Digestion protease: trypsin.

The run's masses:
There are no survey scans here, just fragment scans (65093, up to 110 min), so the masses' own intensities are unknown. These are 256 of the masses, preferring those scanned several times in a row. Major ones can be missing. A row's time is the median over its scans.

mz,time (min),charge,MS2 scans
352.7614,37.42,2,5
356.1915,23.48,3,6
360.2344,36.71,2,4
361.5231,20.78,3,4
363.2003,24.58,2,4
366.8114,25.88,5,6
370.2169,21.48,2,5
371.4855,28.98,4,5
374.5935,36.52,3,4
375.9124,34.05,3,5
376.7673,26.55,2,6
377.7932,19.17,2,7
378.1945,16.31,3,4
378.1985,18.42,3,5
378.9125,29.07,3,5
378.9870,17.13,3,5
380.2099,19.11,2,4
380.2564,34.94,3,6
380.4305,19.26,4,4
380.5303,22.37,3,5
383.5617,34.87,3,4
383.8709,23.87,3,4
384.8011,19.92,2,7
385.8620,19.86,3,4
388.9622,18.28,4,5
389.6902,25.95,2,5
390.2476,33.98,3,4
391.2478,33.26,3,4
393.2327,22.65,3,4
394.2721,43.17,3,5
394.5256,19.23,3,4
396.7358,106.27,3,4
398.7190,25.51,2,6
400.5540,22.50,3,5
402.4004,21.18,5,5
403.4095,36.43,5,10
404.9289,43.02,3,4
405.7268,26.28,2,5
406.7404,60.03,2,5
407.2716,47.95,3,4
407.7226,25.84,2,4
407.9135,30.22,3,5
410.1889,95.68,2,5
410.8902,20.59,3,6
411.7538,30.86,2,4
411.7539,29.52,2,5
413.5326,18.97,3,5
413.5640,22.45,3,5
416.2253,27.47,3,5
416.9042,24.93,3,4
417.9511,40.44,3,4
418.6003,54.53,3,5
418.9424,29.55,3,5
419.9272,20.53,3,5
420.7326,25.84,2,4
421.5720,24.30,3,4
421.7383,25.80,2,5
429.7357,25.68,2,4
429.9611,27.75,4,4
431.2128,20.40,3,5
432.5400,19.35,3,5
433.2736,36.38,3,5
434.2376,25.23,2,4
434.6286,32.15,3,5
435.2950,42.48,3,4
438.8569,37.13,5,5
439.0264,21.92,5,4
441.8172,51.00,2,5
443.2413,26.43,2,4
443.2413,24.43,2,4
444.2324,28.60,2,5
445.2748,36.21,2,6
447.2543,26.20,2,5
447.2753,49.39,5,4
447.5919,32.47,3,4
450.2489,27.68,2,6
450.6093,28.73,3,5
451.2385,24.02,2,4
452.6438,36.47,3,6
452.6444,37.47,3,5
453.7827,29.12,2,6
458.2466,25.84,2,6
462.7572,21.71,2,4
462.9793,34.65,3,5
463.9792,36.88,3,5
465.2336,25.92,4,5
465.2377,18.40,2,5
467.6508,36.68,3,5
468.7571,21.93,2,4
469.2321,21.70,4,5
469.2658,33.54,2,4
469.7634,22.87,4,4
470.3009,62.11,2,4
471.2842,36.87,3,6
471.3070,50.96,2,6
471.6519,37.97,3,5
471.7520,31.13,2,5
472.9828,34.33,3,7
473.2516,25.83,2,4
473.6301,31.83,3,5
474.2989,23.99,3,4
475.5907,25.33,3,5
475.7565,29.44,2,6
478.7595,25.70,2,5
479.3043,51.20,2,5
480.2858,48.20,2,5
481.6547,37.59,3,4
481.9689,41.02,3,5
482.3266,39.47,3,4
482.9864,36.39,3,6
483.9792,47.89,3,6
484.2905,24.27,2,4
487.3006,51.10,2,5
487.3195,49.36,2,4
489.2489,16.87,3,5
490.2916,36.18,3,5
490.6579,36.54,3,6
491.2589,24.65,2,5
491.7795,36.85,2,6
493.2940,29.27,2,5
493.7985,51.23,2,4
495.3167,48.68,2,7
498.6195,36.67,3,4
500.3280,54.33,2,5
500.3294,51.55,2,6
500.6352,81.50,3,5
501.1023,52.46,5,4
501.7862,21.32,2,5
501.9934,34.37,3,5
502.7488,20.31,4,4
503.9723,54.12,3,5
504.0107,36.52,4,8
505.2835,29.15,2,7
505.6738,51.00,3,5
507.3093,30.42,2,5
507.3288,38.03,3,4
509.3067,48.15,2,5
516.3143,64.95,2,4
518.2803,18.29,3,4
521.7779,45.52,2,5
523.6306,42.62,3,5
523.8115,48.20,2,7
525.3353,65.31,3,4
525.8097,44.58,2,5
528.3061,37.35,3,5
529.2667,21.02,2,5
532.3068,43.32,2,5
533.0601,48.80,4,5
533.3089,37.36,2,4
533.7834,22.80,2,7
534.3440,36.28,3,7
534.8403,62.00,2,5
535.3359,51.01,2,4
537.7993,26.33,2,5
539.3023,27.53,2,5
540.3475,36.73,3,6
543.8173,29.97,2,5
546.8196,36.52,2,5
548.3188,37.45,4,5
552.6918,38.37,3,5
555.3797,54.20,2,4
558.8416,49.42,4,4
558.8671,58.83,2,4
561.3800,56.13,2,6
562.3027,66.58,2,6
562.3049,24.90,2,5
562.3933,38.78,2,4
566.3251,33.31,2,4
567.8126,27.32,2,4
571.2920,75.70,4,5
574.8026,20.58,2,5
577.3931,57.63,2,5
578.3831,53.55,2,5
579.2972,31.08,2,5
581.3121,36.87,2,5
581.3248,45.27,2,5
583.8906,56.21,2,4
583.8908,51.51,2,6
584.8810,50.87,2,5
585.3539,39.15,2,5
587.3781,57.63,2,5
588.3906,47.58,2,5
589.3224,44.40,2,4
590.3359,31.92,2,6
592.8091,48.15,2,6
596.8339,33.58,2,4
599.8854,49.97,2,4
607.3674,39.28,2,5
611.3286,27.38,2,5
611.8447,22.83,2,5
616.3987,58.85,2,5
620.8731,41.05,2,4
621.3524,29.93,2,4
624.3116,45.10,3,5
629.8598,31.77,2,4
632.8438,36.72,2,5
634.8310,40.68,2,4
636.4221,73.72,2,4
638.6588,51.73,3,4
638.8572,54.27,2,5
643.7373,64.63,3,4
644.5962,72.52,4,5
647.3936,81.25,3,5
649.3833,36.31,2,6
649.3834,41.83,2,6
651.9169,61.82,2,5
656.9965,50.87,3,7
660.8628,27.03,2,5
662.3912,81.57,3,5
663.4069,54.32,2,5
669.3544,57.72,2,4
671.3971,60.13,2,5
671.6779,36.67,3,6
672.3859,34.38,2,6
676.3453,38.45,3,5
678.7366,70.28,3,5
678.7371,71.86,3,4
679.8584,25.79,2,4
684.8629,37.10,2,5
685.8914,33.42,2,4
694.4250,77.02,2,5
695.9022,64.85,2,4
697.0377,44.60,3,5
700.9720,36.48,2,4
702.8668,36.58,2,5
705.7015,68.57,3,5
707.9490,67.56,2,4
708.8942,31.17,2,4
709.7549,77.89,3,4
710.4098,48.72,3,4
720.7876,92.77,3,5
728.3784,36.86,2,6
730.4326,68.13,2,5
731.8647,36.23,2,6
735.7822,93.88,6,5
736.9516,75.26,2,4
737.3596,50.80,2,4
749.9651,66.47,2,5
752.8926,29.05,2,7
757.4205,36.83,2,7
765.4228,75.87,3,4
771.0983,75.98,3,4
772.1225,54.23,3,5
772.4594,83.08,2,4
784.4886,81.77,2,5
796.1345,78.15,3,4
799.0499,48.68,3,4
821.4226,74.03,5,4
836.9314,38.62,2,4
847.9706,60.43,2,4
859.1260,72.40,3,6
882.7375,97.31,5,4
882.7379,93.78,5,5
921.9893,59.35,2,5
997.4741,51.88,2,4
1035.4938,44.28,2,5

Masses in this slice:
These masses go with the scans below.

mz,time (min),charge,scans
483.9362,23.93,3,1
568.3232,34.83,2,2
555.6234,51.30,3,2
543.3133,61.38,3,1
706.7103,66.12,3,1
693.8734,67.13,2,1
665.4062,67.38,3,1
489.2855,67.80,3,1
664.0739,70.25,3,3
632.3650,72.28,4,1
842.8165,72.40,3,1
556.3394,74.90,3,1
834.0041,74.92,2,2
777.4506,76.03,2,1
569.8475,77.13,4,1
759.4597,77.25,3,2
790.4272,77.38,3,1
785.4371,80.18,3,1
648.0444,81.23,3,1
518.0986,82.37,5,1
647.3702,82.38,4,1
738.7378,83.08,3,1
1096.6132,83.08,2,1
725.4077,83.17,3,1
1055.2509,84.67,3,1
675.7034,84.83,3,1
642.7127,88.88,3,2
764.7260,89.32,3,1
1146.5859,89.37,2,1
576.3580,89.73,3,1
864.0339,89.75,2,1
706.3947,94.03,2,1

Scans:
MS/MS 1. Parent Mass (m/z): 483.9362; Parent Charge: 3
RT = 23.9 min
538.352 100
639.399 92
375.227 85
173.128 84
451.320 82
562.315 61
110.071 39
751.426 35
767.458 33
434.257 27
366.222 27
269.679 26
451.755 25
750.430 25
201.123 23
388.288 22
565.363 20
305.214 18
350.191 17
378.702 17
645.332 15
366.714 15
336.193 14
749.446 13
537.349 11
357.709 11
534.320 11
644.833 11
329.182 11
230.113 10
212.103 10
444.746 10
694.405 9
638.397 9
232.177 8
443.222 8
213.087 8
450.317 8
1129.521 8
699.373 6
Possible peptides:
#1 [+304.2071]-EQHGENK[+304.2071] [99%]
Assignments: imm H (110.07), whole tag (305.21), b3++ (350.19), b4++ (378.70), b1+ (434.26), b5++ (443.22), y5++ (444.75), y1+ (451.32), a2+ (534.32), b2+ (562.32), y2+ (565.36), y3+ (694.41), b3+ (699.37), y4+ (751.43)

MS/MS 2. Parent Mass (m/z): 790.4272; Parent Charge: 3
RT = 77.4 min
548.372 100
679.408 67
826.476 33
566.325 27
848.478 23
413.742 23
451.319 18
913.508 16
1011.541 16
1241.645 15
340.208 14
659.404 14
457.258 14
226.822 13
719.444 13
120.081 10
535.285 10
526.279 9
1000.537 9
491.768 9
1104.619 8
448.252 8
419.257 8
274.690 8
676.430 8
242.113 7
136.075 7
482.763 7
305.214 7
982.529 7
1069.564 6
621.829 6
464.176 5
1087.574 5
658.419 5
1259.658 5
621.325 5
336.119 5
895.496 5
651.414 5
Possible peptides:
#1 [+304.2071]-NFIFSSSATVYGDQPK[+304.2071] [99%]
Assignments: imm F (120.08), imm Y (136.08), y2++ (274.69), whole tag (305.21), internal-YGD (336.12), b1+ (419.26), y1+ (451.32), internal-YGDQ (464.18), y2+ (548.37), b2+ (566.33), a3+ (651.41), y3-H2O+ (658.42), y3-NH3+ (659.40), y3+ (676.43), b3+ (679.41), b4+ (826.48), y5+ (848.48), b5-H2O+ (895.50), b5+ (913.51), b6-H2O+ (982.53), b6+ (1000.54), y6+ (1011.54), b7-H2O+ (1069.56), b7+ (1087.57), b9-H2O+ (1241.65), b9+ (1259.66)

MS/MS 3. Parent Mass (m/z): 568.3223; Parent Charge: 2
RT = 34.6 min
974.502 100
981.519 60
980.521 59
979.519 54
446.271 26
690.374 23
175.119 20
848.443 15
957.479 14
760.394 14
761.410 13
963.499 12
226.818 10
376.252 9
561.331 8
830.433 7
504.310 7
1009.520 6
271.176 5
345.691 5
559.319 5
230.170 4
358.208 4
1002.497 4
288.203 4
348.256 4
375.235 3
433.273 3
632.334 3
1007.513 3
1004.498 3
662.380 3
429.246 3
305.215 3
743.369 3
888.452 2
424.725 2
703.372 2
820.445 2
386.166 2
Possible peptides:
#1 [+304.2071]-AGAGEASLR [99%]
Assignments: y1+ (175.12), y2-NH3+ (271.18), y2+ (288.20), whole tag (305.22), a1+ (348.26), y3-NH3+ (358.21), y3+ (375.24), b1+ (376.25), y4-NH3+ (429.25), b2+ (433.27), y4+ (446.27), b3+ (504.31), p-H2O++ (559.32), b4+ (561.33), y6+ (632.33), a5+ (662.38), b5+ (690.37), y7+ (703.37), y8-NH3+ (743.37), y8+ (760.39), b6+ (761.41), a7+ (820.45), b7-H2O+ (830.43), b7+ (848.44)

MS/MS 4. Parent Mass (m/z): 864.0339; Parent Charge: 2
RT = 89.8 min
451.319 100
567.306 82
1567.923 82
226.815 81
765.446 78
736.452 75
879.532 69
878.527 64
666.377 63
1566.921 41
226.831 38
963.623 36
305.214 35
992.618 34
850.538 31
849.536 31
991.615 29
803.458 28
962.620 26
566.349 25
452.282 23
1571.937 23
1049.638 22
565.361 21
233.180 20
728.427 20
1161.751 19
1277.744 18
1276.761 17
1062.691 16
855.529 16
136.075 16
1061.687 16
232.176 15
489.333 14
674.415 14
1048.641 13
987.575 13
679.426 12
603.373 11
Possible peptides:
#1 [+304.2071]-FDVVLLGIDK[+304.2071] [99%]
Assignments: whole tag (305.21), y1+ (451.32), b1+ (452.28), y2+ (566.35), b2+ (567.31), b3+ (666.38), y3+ (679.43), y4+ (736.45), b4+ (765.45), y5+ (849.54), a5+ (850.54), b5+ (878.53), b5+ iso1 (879.53), y6+ (962.62), a6+ (963.62), b6+ (991.62), b6+ iso1 (992.62), b7+ (1048.64), y7+ (1061.69), y7+ iso1 (1062.69)

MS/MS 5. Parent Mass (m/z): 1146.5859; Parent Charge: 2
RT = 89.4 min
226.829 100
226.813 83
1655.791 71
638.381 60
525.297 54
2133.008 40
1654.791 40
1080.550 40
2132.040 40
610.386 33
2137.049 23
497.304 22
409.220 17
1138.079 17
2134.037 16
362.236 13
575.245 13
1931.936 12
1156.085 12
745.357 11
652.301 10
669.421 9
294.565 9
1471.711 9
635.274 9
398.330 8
Possible peptides:
#1 [+304.2071]-GYLPSFQDMLAINEAYR [90%]
Assignments: b1+ (362.24), y3+ (409.22), a2+ (497.30), b2+ (525.30), internal-PSFQD (575.25), a3+ (610.39), y5-NH3+ (635.27), b3+ (638.38), y5+ (652.30), y9+ (1080.55), p-NH3++ (1138.08), y14+ (1654.79), y14+ iso1 (1655.79)

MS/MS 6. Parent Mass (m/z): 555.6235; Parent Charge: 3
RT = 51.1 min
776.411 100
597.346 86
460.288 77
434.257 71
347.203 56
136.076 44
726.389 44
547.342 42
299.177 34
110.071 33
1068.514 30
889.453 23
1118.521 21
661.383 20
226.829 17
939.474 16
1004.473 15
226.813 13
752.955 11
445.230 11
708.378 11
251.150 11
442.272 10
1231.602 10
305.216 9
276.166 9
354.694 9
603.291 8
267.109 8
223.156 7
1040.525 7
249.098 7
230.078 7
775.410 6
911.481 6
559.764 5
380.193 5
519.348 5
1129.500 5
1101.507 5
Possible peptides:
#1 [+304.2071]-EINDYEHLATR [99%]
Assignments: imm H (110.07), imm Y (136.08), internal-HL-CO (223.16), internal-ND (230.08), internal-EH-H2O (249.10), internal-HL (251.15), internal-EH (267.11), y2+ (276.17), y5++ (299.18), whole tag (305.22), y3+ (347.20), y6-H2O++ (354.69), internal-EHL (380.19), b1+ (434.26), y4-H2O+ (442.27), y7++ (445.23), y4+ (460.29), a2+ (519.35), b2+ (547.34), y9++ (559.76), y5+ (597.35), b7++ (603.29), b3+ (661.38), y6-H2O+ (708.38), y6+ (726.39), b4+ (776.41), y7+ (889.45), a5+ (911.48), b5+ (939.47), y8+ (1004.47), a6+ (1040.53), b6+ (1068.51), y9+ (1118.52), y10+ (1231.60)

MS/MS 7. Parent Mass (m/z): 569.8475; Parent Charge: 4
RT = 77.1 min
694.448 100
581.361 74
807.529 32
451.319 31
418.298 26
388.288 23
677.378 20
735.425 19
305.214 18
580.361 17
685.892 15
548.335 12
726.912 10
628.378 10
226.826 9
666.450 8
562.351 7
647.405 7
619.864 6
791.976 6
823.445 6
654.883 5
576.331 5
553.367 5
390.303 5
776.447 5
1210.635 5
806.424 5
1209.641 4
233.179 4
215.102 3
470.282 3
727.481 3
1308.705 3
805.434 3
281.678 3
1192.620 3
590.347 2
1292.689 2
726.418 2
Possible peptides:
#1 [+304.2071]-LYLIVDK[+304.2071]ENEK[+304.2071] [99%]
Assignments: internal-VD (215.10), y2-H2O++ (281.68), whole tag (305.21), a1+ (390.30), b1+ (418.30), y1+ (451.32), internal-DK[+304.2071] (548.34), a2+ (553.37), y2-H2O+ (562.35), y2+ (580.36), b2+ (581.36), y5-NH3++ (619.86), y5++ (628.38), internal-VDK[+304.2071] (647.41), a3+ (666.45), y3-NH3+ (677.38), y6++ (685.89), b3+ (694.45), y7-H2O++ (726.42), y7-NH3++ (726.91), y7++ (735.43), internal-VDK[+304.2071]E (776.45), y4-H2O+ (805.43), y4-NH3+ (806.42), b4+ (807.53), y4+ (823.45)

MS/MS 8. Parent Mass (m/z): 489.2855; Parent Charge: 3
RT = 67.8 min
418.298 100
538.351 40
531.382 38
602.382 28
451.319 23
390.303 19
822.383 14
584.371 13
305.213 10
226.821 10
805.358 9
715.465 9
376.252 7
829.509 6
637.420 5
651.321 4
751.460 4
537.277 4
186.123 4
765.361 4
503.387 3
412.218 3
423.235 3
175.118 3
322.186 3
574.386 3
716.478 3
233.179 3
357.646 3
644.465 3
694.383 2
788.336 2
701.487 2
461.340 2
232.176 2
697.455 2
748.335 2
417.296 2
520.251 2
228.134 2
Possible peptides:
#1 [+304.2071]-LIIGNNNTFR [99%]
Assignments: y1+ (175.12), whole tag (305.21), y2+ (322.19), a1+ (390.30), b1+ (418.30), y3+ (423.24), a2+ (503.39), y4-NH3+ (520.25), b2+ (531.38), y4+ (537.28), b3+ (644.47), y5+ (651.32), b4+ (701.49), y6-NH3+ (748.34), y6+ (765.36), y7-NH3+ (805.36), y7+ (822.38)

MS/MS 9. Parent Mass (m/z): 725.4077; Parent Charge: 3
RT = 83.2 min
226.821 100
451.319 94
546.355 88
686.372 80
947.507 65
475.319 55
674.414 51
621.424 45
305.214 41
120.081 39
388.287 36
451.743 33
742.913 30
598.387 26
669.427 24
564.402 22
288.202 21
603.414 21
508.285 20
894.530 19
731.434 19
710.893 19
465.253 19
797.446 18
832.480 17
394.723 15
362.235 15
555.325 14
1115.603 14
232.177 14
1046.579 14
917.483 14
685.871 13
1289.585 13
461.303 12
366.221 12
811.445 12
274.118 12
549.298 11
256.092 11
Possible peptides:
#1 [+304.2071]-GLAQGTDVSFGS[-18.0106]FGLK[+304.2071] [75%]
#2 [+304.2071]-GLAQGTDVS[-18.0106]FGSFGLK[+304.2071] [10%]
The site of the modification is ambiguous.
Assignments, assuming the first: imm F (120.08), internal-FGS[-18.0106] (274.12), whole tag (305.21), b1+ (362.24), y1+ (451.32), b2+ (475.32), b3+ (546.36), y2+ (564.40), y3-H2O+ (603.41), y3+ (621.42), b4+ (674.41), b5+ (731.43), b6+ (832.48), y6+ (894.53), b7+ (947.51), b8+ (1046.58), b9-H2O+ (1115.60)

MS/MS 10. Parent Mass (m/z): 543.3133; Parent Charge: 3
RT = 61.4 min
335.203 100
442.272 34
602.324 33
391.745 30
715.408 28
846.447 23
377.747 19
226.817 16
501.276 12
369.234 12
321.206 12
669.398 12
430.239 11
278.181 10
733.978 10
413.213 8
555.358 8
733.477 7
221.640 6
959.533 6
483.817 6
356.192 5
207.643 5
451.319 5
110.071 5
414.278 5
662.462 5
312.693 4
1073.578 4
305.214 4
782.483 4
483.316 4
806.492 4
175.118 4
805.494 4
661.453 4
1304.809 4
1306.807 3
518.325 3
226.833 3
Possible peptides:
#1 [+304.2071]-HLNIMITAGPTR [99%]
Assignments: imm H (110.07), y1+ (175.12), b1++ (221.64), b2++ (278.18), whole tag (305.21), b3++ (335.20), y3-NH3+ (356.19), b4++ (391.75), y4-NH3+ (413.21), a1+ (414.28), y4+ (430.24), b1+ (442.27), y5+ (501.28), b2+ (555.36), y6+ (602.32), b3+ (669.40), y7+ (715.41), b4+ (782.48), y8+ (846.45), y9+ (959.53), y10+ (1073.58)

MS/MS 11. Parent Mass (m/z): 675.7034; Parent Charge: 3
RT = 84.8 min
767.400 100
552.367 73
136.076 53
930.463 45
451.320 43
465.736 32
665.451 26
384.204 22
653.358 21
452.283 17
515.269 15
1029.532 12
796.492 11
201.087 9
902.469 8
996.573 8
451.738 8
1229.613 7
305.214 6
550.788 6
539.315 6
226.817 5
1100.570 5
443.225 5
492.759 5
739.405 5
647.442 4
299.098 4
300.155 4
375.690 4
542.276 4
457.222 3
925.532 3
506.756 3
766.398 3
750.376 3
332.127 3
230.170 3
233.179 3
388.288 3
Possible peptides:
#1 [+304.2071]-FSNNYVAEMLTK[+304.2071] [99%]
Assignments: imm Y (136.08), internal-AE (201.09), internal-VAE (300.16), whole tag (305.21), internal-AEM (332.13), y1+ (451.32), b1+ (452.28), b2+ (539.32), y2+ (552.37), y3-H2O+ (647.44), b3+ (653.36), y3+ (665.45), a4+ (739.41), b4-NH3+ (750.38), b4+ (767.40), y4+ (796.49), a5+ (902.47), y5+ (925.53), b5+ (930.46), y6+ (996.57), b6+ (1029.53), b7+ (1100.57), b8+ (1229.61)

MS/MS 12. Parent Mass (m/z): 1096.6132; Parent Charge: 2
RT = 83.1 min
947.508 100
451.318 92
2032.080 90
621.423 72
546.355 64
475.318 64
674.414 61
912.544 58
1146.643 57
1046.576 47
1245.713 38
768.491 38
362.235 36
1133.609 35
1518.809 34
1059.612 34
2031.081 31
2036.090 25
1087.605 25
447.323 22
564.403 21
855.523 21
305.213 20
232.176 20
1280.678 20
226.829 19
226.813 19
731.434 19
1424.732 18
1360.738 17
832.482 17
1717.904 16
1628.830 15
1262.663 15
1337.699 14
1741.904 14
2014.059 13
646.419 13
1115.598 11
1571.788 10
Possible peptides:
#1 [+304.2071]-GLAQGTDVSFGSFGLK[+304.2071] [99%]
Assignments: whole tag (305.21), b1+ (362.24), a2+ (447.32), y1+ (451.32), b2+ (475.32), b3+ (546.36), y2+ (564.40), y3+ (621.42), a4+ (646.42), b4+ (674.41), b5+ (731.43), y4+ (768.49), b6+ (832.48), y5+ (855.52), y6+ (912.54), b7+ (947.51), b8+ (1046.58), y7+ (1059.61), p-H2O++ (1087.61), b9-H2O+ (1115.60), b9+ (1133.61), y8+ (1146.64), y9+ (1245.71), b10-H2O+ (1262.66), b10+ (1280.68), b11+ (1337.70), y10+ (1360.74), b12+ (1424.73), y12+ (1518.81), b13+ (1571.79), b14+ (1628.83), y14+ (1717.90), b15+ (1741.90)

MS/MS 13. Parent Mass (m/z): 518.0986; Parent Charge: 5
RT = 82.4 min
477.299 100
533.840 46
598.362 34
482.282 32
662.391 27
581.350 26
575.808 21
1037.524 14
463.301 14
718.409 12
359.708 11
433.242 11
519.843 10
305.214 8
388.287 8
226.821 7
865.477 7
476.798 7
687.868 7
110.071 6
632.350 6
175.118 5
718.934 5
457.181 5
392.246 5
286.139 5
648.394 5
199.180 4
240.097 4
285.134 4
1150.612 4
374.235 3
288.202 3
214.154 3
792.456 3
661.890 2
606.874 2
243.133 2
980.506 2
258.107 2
Possible peptides:
#1 [+304.2071]-SEK[+304.2071]LEQLIGDFHVGHIR [99%]
Assignments: imm H (110.07), y1+ (175.12), internal-EQ-H2O (240.10), internal-LE (243.13), internal-EQ (258.11), internal-FH (285.13), internal-IGD (286.14), y2+ (288.20), whole tag (305.21), y6++ (359.71), b1+ (392.25), y7++ (433.24), internal-GDFH (457.18), b3++ (477.30), y4+ (482.28), b4++ (533.84), y10++ (575.81), y5+ (581.35), b5++ (598.36), y11++ (632.35), b6++ (662.39), y12-NH3++ (687.87), y6+ (718.41), b7++ (718.93), y7+ (865.48), y8+ (980.51), y9+ (1037.52), y10+ (1150.61)

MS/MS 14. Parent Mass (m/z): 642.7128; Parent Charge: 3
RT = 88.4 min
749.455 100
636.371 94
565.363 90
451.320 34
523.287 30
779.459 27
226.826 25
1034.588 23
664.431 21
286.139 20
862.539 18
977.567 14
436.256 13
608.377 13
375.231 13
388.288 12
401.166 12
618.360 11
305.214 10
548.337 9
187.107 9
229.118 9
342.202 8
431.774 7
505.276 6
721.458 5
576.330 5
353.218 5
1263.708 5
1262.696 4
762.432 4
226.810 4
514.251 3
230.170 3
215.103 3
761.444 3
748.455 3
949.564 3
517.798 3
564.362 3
Possible peptides:
#1 [+304.2071]-MSILLDGLDVNK[+304.2071] [99%]
Assignments: internal-DV-CO (187.11), internal-DV (215.10), internal-LD (229.12), internal-LDG (286.14), whole tag (305.21), internal-LLD (342.20), internal-DGLD (401.17), b1+ (436.26), y1+ (451.32), b2-H2O+ (505.28), b2+ (523.29), y2-NH3+ (548.34), y2+ (565.36), a3+ (608.38), b3-H2O+ (618.36), b3+ (636.37), y3+ (664.43), a4+ (721.46), b4+ (749.46), y4-H2O+ (761.44), y4-NH3+ (762.43), y4+ (779.46), b5+ (862.54), y6+ (949.56), b6+ (977.57), b7+ (1034.59), b9+ (1262.70), b9+ iso1 (1263.71)

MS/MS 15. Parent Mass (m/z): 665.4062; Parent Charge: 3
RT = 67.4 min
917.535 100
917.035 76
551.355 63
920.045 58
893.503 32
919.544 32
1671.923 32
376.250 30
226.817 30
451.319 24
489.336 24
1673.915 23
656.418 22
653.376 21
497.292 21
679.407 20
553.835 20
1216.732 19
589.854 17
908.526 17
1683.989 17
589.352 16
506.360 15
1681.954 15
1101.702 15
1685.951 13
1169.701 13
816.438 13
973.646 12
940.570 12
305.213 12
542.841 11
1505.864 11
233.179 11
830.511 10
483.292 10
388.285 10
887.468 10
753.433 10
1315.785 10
Possible peptides:
#1 [+304.2071]-AIW[+3.9949]VDQGPVLK[+304.2071]R [90%]
Assignments: whole tag (305.21), b1+ (376.25), b2+ (489.34), y7-NH3++ (542.84), y7++ (551.36), b3+ (679.41), y10++ (753.43), b5+ (893.50), y6+ (973.65), y7+ (1101.70), y8+ (1216.73), y9+ (1315.79), y10+ (1505.86)

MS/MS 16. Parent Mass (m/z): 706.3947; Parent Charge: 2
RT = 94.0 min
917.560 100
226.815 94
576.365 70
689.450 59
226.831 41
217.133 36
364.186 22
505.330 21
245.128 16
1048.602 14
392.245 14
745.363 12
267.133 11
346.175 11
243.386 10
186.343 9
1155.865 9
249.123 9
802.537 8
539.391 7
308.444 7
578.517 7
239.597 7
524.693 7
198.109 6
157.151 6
Possible peptides:
#1 [+304.2071]-SLAILDMPFT [99%]
Assignments: internal-PF-CO (217.13), internal-PF (245.13), y2-H2O+ (249.12), y2+ (267.13), y3-H2O+ (346.18), y3+ (364.19), b1+ (392.25), b2+ (505.33), b3+ (576.37), b4+ (689.45), b5+ (802.54), b6+ (917.56), b7+ (1048.60)

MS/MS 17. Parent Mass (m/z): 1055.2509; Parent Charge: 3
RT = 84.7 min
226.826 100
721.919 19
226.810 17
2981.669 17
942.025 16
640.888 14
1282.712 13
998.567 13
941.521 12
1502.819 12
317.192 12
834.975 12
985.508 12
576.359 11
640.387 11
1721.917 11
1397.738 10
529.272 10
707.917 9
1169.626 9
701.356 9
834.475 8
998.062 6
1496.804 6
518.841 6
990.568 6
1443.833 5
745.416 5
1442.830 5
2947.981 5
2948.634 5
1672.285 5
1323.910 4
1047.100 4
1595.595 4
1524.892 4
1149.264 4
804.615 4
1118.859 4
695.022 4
Possible peptides:
#1 [+304.2071]-WLK[+304.2071]DQYPQVDLIAGNLATPDAAR [99%]
Assignments: y3+ (317.19), b3++ (518.84), y5+ (529.27), b4++ (576.36), b5++ (640.39), b5++ iso1 (640.89), y7+ (701.36), b6++ (721.92), b8++ (834.48), b8++ iso1 (834.98), b10++ (941.52), b10++ iso1 (942.03), y10+ (985.51), b11++ (998.06), b11++ iso1 (998.57), y12+ (1169.63), y13+ (1282.71), y14+ (1397.74), b6+ (1442.83), b6+ iso1 (1443.83), y15+ (1496.80), y17+ (1721.92)

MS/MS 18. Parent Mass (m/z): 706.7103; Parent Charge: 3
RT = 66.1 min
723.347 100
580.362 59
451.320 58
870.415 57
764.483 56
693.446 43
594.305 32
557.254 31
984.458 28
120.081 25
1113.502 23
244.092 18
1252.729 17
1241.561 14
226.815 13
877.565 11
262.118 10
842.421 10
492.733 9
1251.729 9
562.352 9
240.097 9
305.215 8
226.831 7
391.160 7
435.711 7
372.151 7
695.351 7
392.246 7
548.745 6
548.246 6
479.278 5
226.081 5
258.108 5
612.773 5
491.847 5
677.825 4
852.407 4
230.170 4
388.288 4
Possible peptides:
#1 [+304.2071]-SSDEFNEQIALEK[+304.2071] [99%]
Assignments: imm F (120.08), internal-NE-H2O (226.08), internal-EQ-H2O (240.10), internal-NE (244.09), internal-EQ (258.11), internal-FN (262.12), whole tag (305.22), internal-NEQ (372.15), internal-EFN (391.16), b1+ (392.25), y1+ (451.32), b2+ (479.28), y2-H2O+ (562.35), y2+ (580.36), b3+ (594.31), y3+ (693.45), a4+ (695.35), b4+ (723.35), y4+ (764.48), a5+ (842.42), b5-H2O+ (852.41), b5+ (870.42), y5+ (877.57), b6+ (984.46), b7+ (1113.50), b8+ (1241.56)

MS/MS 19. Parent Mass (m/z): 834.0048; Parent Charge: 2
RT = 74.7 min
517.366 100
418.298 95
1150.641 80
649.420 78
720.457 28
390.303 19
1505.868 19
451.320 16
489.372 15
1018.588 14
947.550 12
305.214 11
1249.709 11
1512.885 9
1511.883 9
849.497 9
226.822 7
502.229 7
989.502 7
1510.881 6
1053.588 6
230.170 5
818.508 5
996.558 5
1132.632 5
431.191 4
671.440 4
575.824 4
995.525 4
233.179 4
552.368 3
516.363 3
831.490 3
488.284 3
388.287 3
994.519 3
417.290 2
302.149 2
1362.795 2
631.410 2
Possible peptides:
#1 [+304.2071]-LVPGFEAPTK[+304.2071] [99%]
Assignments: internal-PGF (302.15), whole tag (305.21), a1+ (390.30), b1+ (418.30), internal-PGFE (431.19), y1+ (451.32), a2+ (489.37), internal-PGFEA (502.23), b2+ (517.37), y2+ (552.37), y8++ (575.82), y3-H2O+ (631.41), y3+ (649.42), b4+ (671.44), y4+ (720.46), b5+ (818.51), y5-H2O+ (831.49), y5+ (849.50), b6+ (947.55), y6+ (996.56), b7+ (1018.59), y7+ (1053.59), y8-H2O+ (1132.63), y8+ (1150.64), y9+ (1249.71)

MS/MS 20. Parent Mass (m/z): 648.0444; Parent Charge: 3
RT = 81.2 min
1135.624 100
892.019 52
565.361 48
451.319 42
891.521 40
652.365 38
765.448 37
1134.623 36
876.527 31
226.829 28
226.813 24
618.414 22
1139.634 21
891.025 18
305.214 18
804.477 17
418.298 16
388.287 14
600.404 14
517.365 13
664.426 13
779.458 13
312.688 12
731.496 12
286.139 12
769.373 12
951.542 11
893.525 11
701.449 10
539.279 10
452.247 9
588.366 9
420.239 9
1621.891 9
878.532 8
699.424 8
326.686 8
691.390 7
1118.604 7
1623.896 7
Against scan 14, the neutral mass is about 15.99 Da heavier. Recurring here: scan 14's y1+, y2+, y3+ and y4+. Shifted by that mass: scan 14's b1+ to 452.25, b2+ to 539.28, b3+ to 652.37, b4+ to 765.45, b5+ to 878.53.
Possible peptides:
#1 [+304.2071]-M[+15.9949]SILLDGLDVNK[+304.2071] [99%]
Assignments: internal-LDG (286.14), whole tag (305.21), y1+ (451.32), b1+ (452.25), b2+ (539.28), y2+ (565.36), b3-CH4SO+ (588.37), b3+ (652.37), y3+ (664.43), b4-CH4SO+ (701.45), b4+ (765.45), y4+ (779.46), b5+ (878.53)

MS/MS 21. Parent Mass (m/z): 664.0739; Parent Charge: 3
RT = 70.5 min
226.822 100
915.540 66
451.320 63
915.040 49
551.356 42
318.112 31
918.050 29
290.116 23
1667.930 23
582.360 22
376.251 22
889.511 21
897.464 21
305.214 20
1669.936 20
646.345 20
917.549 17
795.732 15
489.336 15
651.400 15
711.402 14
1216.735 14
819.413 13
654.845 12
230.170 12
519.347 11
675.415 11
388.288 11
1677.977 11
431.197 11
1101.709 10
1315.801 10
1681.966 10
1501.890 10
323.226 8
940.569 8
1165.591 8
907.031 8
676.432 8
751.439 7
Relative to scan 15, the neutral mass is about 4.00 Da lighter. Recurring here: that scan's b1+, b2+, y7+, y7++, y8+ and y9+. Shifted by that mass, divided by the ion's charge: that scan's b3+ to 675.42, b5+ to 889.51, y10+ to 1501.89, y10++ to 751.44.
Possible peptides:
#1 [+304.2071]-AIWVDQGPVLK[+304.2071]R [90%]
Assignments: whole tag (305.21), b1+ (376.25), b2+ (489.34), y7++ (551.36), b3+ (675.42), y10++ (751.44), b5+ (889.51), y7+ (1101.71), y8+ (1216.74), y9+ (1315.80), y10+ (1501.89)

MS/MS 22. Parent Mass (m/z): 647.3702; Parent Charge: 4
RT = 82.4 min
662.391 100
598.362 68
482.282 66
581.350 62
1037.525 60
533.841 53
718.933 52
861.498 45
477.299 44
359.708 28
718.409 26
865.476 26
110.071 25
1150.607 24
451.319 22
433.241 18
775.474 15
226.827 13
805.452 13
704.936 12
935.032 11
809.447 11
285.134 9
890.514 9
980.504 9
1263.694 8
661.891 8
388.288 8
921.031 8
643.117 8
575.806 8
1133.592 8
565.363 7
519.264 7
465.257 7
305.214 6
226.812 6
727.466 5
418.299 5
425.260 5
The same neutral mass as scan 13, at another charge and at about the same time. Shared peaks include scan 13's y6+, y6++, y7+, y7++, y8+, y9+, y10+ and y10++.
Possible peptides:
#1 [+304.2071]-SEK[+304.2071]LEQLIGDFHVGHIR [99%]
Assignments: imm H (110.07), internal-FH (285.13), whole tag (305.21), y6++ (359.71), y3+ (425.26), y7++ (433.24), y4-NH3+ (465.26), b3++ (477.30), y4+ (482.28), y9++ (519.26), b4++ (533.84), y10++ (575.81), y5+ (581.35), b5++ (598.36), p-NH3++++ (643.12), b6++ (662.39), y6+ (718.41), b7++ (718.93), b8++ (775.47), b10++ (861.50), y7+ (865.48), b11++ (935.03), y8+ (980.50), y9+ (1037.53), y10-NH3+ (1133.59), y10+ (1150.61), y11+ (1263.69)

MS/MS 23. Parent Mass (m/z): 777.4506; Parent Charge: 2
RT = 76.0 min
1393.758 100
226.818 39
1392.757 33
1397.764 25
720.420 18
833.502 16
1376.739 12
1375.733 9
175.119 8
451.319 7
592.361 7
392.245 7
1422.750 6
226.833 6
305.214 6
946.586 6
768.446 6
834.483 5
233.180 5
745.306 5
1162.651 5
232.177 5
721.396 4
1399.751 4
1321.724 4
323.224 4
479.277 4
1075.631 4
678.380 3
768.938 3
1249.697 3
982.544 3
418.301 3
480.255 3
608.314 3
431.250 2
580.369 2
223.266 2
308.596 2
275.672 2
Possible peptides:
#1 [+304.2071]-SSLQILQGTFR [99%]
Assignments: y1+ (175.12), whole tag (305.21), b1+ (392.25), b2+ (479.28), y4+ (480.26), b3+ (592.36), y5+ (608.31), b4+ (720.42), y6+ (721.40), p-H2O++ (768.45), p-NH3++ (768.94), b5+ (833.50), y7+ (834.48), b6+ (946.59), y9+ (1075.63), y10+ (1162.65)

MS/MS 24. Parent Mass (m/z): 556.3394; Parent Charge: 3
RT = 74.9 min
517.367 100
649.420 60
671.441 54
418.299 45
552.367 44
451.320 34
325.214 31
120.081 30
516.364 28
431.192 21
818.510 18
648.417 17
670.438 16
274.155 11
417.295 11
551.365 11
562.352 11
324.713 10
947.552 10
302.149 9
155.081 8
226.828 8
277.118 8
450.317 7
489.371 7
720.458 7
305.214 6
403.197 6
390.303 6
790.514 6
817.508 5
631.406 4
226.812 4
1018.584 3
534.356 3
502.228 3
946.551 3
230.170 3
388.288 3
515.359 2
Same neutral mass as scan 19, at another charge and at about the same time. The peaks in common include scan 19's b4+, b5+, b6+, b7+, y1+, y2+, y3+ and y4+.
Possible peptides:
#1 [+304.2071]-LVPGFEAPTK[+304.2071] [99%]
Assignments: imm F (120.08), internal-PG (155.08), internal-FE (277.12), internal-PGF (302.15), whole tag (305.21), y3++ (325.21), a1+ (390.30), b1+ (418.30), internal-PGFE (431.19), y1+ (451.32), a2+ (489.37), internal-PGFEA (502.23), b2+ (517.37), y2-H2O+ (534.36), y2+ (552.37), y3-H2O+ (631.41), y3+ (649.42), b4+ (671.44), y4+ (720.46), a5+ (790.51), b5+ (818.51), b6+ (947.55), b7+ (1018.58)

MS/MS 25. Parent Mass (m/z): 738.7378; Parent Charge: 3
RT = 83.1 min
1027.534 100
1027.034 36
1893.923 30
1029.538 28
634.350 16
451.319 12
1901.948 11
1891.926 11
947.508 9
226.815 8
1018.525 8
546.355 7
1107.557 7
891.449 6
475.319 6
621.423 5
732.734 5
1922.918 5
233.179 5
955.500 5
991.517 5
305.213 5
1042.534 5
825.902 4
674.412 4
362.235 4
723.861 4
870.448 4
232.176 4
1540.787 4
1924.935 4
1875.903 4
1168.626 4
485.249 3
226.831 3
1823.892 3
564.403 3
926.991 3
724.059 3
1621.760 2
Possible peptides: no confident match

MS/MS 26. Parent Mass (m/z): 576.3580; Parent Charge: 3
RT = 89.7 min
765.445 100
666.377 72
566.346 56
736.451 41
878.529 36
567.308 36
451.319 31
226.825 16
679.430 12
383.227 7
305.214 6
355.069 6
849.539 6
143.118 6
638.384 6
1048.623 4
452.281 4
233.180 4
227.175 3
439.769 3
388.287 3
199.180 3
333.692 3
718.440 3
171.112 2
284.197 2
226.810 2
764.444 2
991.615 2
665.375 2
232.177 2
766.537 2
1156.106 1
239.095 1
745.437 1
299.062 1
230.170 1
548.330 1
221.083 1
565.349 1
The same neutral mass as scan 4, in a different charge state and at about the same time. Shared peaks include scan 4's b4+, b5+, b6+, y1+, y2+, y3+, y4+ and y5+.
Possible peptides:
#1 [+304.2071]-FDVVLLGIDK[+304.2071] [99%]
Assignments: internal-LG-CO (143.12), internal-LG (171.11), internal-LL-CO (199.18), internal-LL (227.18), internal-LLG (284.20), whole tag (305.21), y1+ (451.32), b1+ (452.28), y2-H2O+ (548.33), y2+ (566.35), b2+ (567.31), b3+ (666.38), y3+ (679.43), y4-H2O+ (718.44), y4+ (736.45), b4+ (765.45), y5+ (849.54), b5+ (878.53), b6+ (991.62)

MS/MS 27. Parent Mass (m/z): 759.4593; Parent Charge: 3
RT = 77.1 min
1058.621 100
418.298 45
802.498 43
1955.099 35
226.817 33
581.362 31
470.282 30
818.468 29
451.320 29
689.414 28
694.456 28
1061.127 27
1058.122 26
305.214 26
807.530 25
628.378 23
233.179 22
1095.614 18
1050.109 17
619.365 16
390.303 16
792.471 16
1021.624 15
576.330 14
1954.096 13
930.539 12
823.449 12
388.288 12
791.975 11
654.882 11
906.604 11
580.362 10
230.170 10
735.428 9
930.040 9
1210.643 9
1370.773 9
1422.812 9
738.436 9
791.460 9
The same neutral mass as scan 7, in a different charge state and at about the same time. Shared peaks include that scan's b1+, b2+, b4+, y1+, y2+, y4+, y5++ and y7++.
Possible peptides:
#1 [+304.2071]-LYLIVDK[+304.2071]ENEK[+304.2071] [99%]
Assignments: whole tag (305.21), a1+ (390.30), b1+ (418.30), y1+ (451.32), y2+ (580.36), b2+ (581.36), y5++ (628.38), y7++ (735.43), b4+ (807.53), y4+ (823.45), b5+ (906.60), y10++ (930.04), y10++ iso1 (930.54), b6+ (1021.62), y6+ (1370.77)

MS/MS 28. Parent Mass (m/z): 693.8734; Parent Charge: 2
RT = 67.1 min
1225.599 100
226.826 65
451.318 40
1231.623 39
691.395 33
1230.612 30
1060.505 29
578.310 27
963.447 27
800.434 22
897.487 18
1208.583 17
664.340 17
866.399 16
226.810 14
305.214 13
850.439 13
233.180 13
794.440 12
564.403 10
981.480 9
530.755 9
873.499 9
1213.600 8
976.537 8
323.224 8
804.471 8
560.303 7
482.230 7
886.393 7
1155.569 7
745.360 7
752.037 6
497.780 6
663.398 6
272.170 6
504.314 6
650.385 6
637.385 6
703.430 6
Possible peptides: unidentified
A peptide near this m/z would explain some peaks: [+304.2071]-DGTLISEPPSDFQVDR/3 at m/z 694.02, with b3+ (578.31), y5+ (664.34), b4+ (691.40), y7+ (866.40), y8+ (963.45), y9+ (1060.51)

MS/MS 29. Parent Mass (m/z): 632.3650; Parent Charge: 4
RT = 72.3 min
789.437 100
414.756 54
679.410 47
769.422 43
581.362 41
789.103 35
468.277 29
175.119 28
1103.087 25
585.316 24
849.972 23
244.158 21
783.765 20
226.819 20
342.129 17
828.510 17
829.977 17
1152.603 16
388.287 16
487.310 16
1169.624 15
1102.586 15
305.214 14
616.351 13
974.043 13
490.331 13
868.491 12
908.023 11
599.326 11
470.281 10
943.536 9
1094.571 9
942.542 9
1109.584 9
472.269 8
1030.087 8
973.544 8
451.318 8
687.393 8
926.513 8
Possible peptides:
#1 [+304.2071]-YLMGVGK[+304.2071]PEDLVEGVRR [99%]
Assignments: y1+ (175.12), y4++ (244.16), whole tag (305.21), internal-PED (342.13), y7++ (414.76), b1+ (468.28), y4-NH3+ (470.28), y8++ (472.27), y4+ (487.31), internal-GK[+304.2071] (490.33), b2+ (581.36), y10++ (585.32), y5-NH3+ (599.33), y5+ (616.35), b7++ (679.41), b4+ (769.42), y7+ (828.51), y12++ (829.98), b10++ (849.97), b5+ (868.49), y14++ (908.02), y8-NH3+ (926.51), y8+ (943.54), y15++ (973.54), y15++ iso1 (974.04), y16++ (1030.09), y10-NH3+ (1152.60), y10+ (1169.62)

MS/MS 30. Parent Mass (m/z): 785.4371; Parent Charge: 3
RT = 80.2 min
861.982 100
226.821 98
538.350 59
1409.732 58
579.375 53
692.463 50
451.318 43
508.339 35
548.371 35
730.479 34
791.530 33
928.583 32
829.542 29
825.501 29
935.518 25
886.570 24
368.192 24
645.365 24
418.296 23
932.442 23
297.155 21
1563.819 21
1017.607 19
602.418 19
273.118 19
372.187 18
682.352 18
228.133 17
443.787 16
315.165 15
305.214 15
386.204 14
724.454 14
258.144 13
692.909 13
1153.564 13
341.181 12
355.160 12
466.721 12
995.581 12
Possible peptides:
#1 LNSAVFPGGQGGPLMHVIAGK[+304.2071] [99%]
Assignments: b2+ (228.13), internal-SAV (258.14), internal-NSA (273.12), b3-H2O+ (297.16), whole tag (305.21), b3+ (315.17), b4-H2O+ (368.19), internal-NSAV (372.19), b4+ (386.20), y1+ (451.32), y2+ (508.34), y3+ (579.38), y4+ (692.46), y5+ (791.53), y15++ (861.98), y6+ (928.58), y16++ (935.52)

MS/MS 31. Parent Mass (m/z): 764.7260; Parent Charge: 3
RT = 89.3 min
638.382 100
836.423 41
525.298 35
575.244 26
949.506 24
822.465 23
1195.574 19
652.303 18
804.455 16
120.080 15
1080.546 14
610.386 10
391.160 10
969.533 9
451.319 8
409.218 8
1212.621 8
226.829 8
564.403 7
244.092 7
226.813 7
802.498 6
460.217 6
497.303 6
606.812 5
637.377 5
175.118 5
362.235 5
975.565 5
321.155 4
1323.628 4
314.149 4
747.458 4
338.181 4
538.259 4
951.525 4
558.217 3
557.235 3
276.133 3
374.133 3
The same neutral mass as scan 5, in a different charge state and at about the same time. Shared peaks include that scan's b1+, b2+, b3+, y3+, y5+ and y9+.
Possible peptides:
#1 [+304.2071]-GYLPSFQDMLAINEAYR [99%]
Assignments: imm F (120.08), y1+ (175.12), internal-QD (244.09), internal-FQ (276.13), y2-NH3+ (321.16), y2+ (338.18), b1+ (362.24), internal-FQD (391.16), y3+ (409.22), internal-PSFQ (460.22), a2+ (497.30), b2+ (525.30), y4+ (538.26), internal-PSFQD (575.24), a3+ (610.39), b3+ (638.38), y5+ (652.30), b5-H2O+ (804.46), b5+ (822.47), y7+ (836.42), y8+ (949.51), b6-H2O+ (951.53), b6+ (969.53), y9+ (1080.55), y10+ (1195.57), b8+ (1212.62), y11+ (1323.63)

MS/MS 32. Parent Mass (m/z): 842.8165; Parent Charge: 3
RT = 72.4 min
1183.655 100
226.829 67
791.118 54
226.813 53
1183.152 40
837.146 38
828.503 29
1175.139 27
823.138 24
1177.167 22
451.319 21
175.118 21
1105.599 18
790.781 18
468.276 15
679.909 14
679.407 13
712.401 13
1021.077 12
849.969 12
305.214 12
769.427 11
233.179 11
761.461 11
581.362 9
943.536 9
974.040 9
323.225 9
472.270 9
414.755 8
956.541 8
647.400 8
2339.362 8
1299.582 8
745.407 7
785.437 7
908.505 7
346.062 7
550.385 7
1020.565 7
The same neutral mass as scan 29, in a different charge state and at about the same time. The peaks in common include scan 29's b4+, b7++, b10++, y1+, y7+, y7++, y8+ and y8++.
Possible peptides:
#1 [+304.2071]-YLMGVGK[+304.2071]PEDLVEGVRR [99%]
Assignments: y1+ (175.12), whole tag (305.21), y7++ (414.76), b1+ (468.28), y8++ (472.27), b2+ (581.36), b7++ (679.41), b7++ iso1 (679.91), b3+ (712.40), b4+ (769.43), y7+ (828.50), p-NH3+++ (837.15), b10++ (849.97), y8+ (943.54), b13++ (1020.57), y16-H2O++ (1021.08)

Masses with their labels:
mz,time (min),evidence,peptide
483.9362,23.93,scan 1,[+304.2071]-EQHGENK[+304.2071]
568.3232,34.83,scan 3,[+304.2071]-AGAGEASLR
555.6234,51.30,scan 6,[+304.2071]-EINDYEHLATR
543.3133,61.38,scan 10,[+304.2071]-HLNIMITAGPTR
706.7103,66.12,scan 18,[+304.2071]-SSDEFNEQIALEK[+304.2071]
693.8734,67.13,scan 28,unknown
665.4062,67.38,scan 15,[+304.2071]-AIW[+3.9949]VDQGPVLK[+304.2071]R
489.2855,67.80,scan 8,[+304.2071]-LIIGNNNTFR
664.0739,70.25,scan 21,[+304.2071]-AIWVDQGPVLK[+304.2071]R
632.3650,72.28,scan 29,[+304.2071]-YLMGVGK[+304.2071]PEDLVEGVRR
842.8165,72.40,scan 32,[+304.2071]-YLMGVGK[+304.2071]PEDLVEGVRR
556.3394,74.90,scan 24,[+304.2071]-LVPGFEAPTK[+304.2071]
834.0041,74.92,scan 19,[+304.2071]-LVPGFEAPTK[+304.2071]
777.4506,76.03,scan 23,[+304.2071]-SSLQILQGTFR
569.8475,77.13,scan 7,[+304.2071]-LYLIVDK[+304.2071]ENEK[+304.2071]
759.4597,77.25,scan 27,[+304.2071]-LYLIVDK[+304.2071]ENEK[+304.2071]
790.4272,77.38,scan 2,[+304.2071]-NFIFSSSATVYGDQPK[+304.2071]
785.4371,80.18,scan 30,LNSAVFPGGQGGPLMHVIAGK[+304.2071]
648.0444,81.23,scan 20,[+304.2071]-M[+15.9949]SILLDGLDVNK[+304.2071]
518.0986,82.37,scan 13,[+304.2071]-SEK[+304.2071]LEQLIGDFHVGHIR
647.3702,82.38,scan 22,[+304.2071]-SEK[+304.2071]LEQLIGDFHVGHIR
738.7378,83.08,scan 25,unknown
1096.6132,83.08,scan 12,[+304.2071]-GLAQGTDVSFGSFGLK[+304.2071]
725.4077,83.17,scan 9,[+304.2071]-GLAQGTDVSFGS[-18.0106]FGLK[+304.2071] (site uncertain)
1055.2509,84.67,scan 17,[+304.2071]-WLK[+304.2071]DQYPQVDLIAGNLATPDAAR
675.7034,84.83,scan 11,[+304.2071]-FSNNYVAEMLTK[+304.2071]
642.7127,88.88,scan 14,[+304.2071]-MSILLDGLDVNK[+304.2071]
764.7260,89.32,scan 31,[+304.2071]-GYLPSFQDMLAINEAYR
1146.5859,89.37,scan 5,[+304.2071]-GYLPSFQDMLAINEAYR
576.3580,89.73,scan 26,[+304.2071]-FDVVLLGIDK[+304.2071]
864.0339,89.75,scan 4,[+304.2071]-FDVVLLGIDK[+304.2071]
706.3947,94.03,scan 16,[+304.2071]-SLAILDMPFT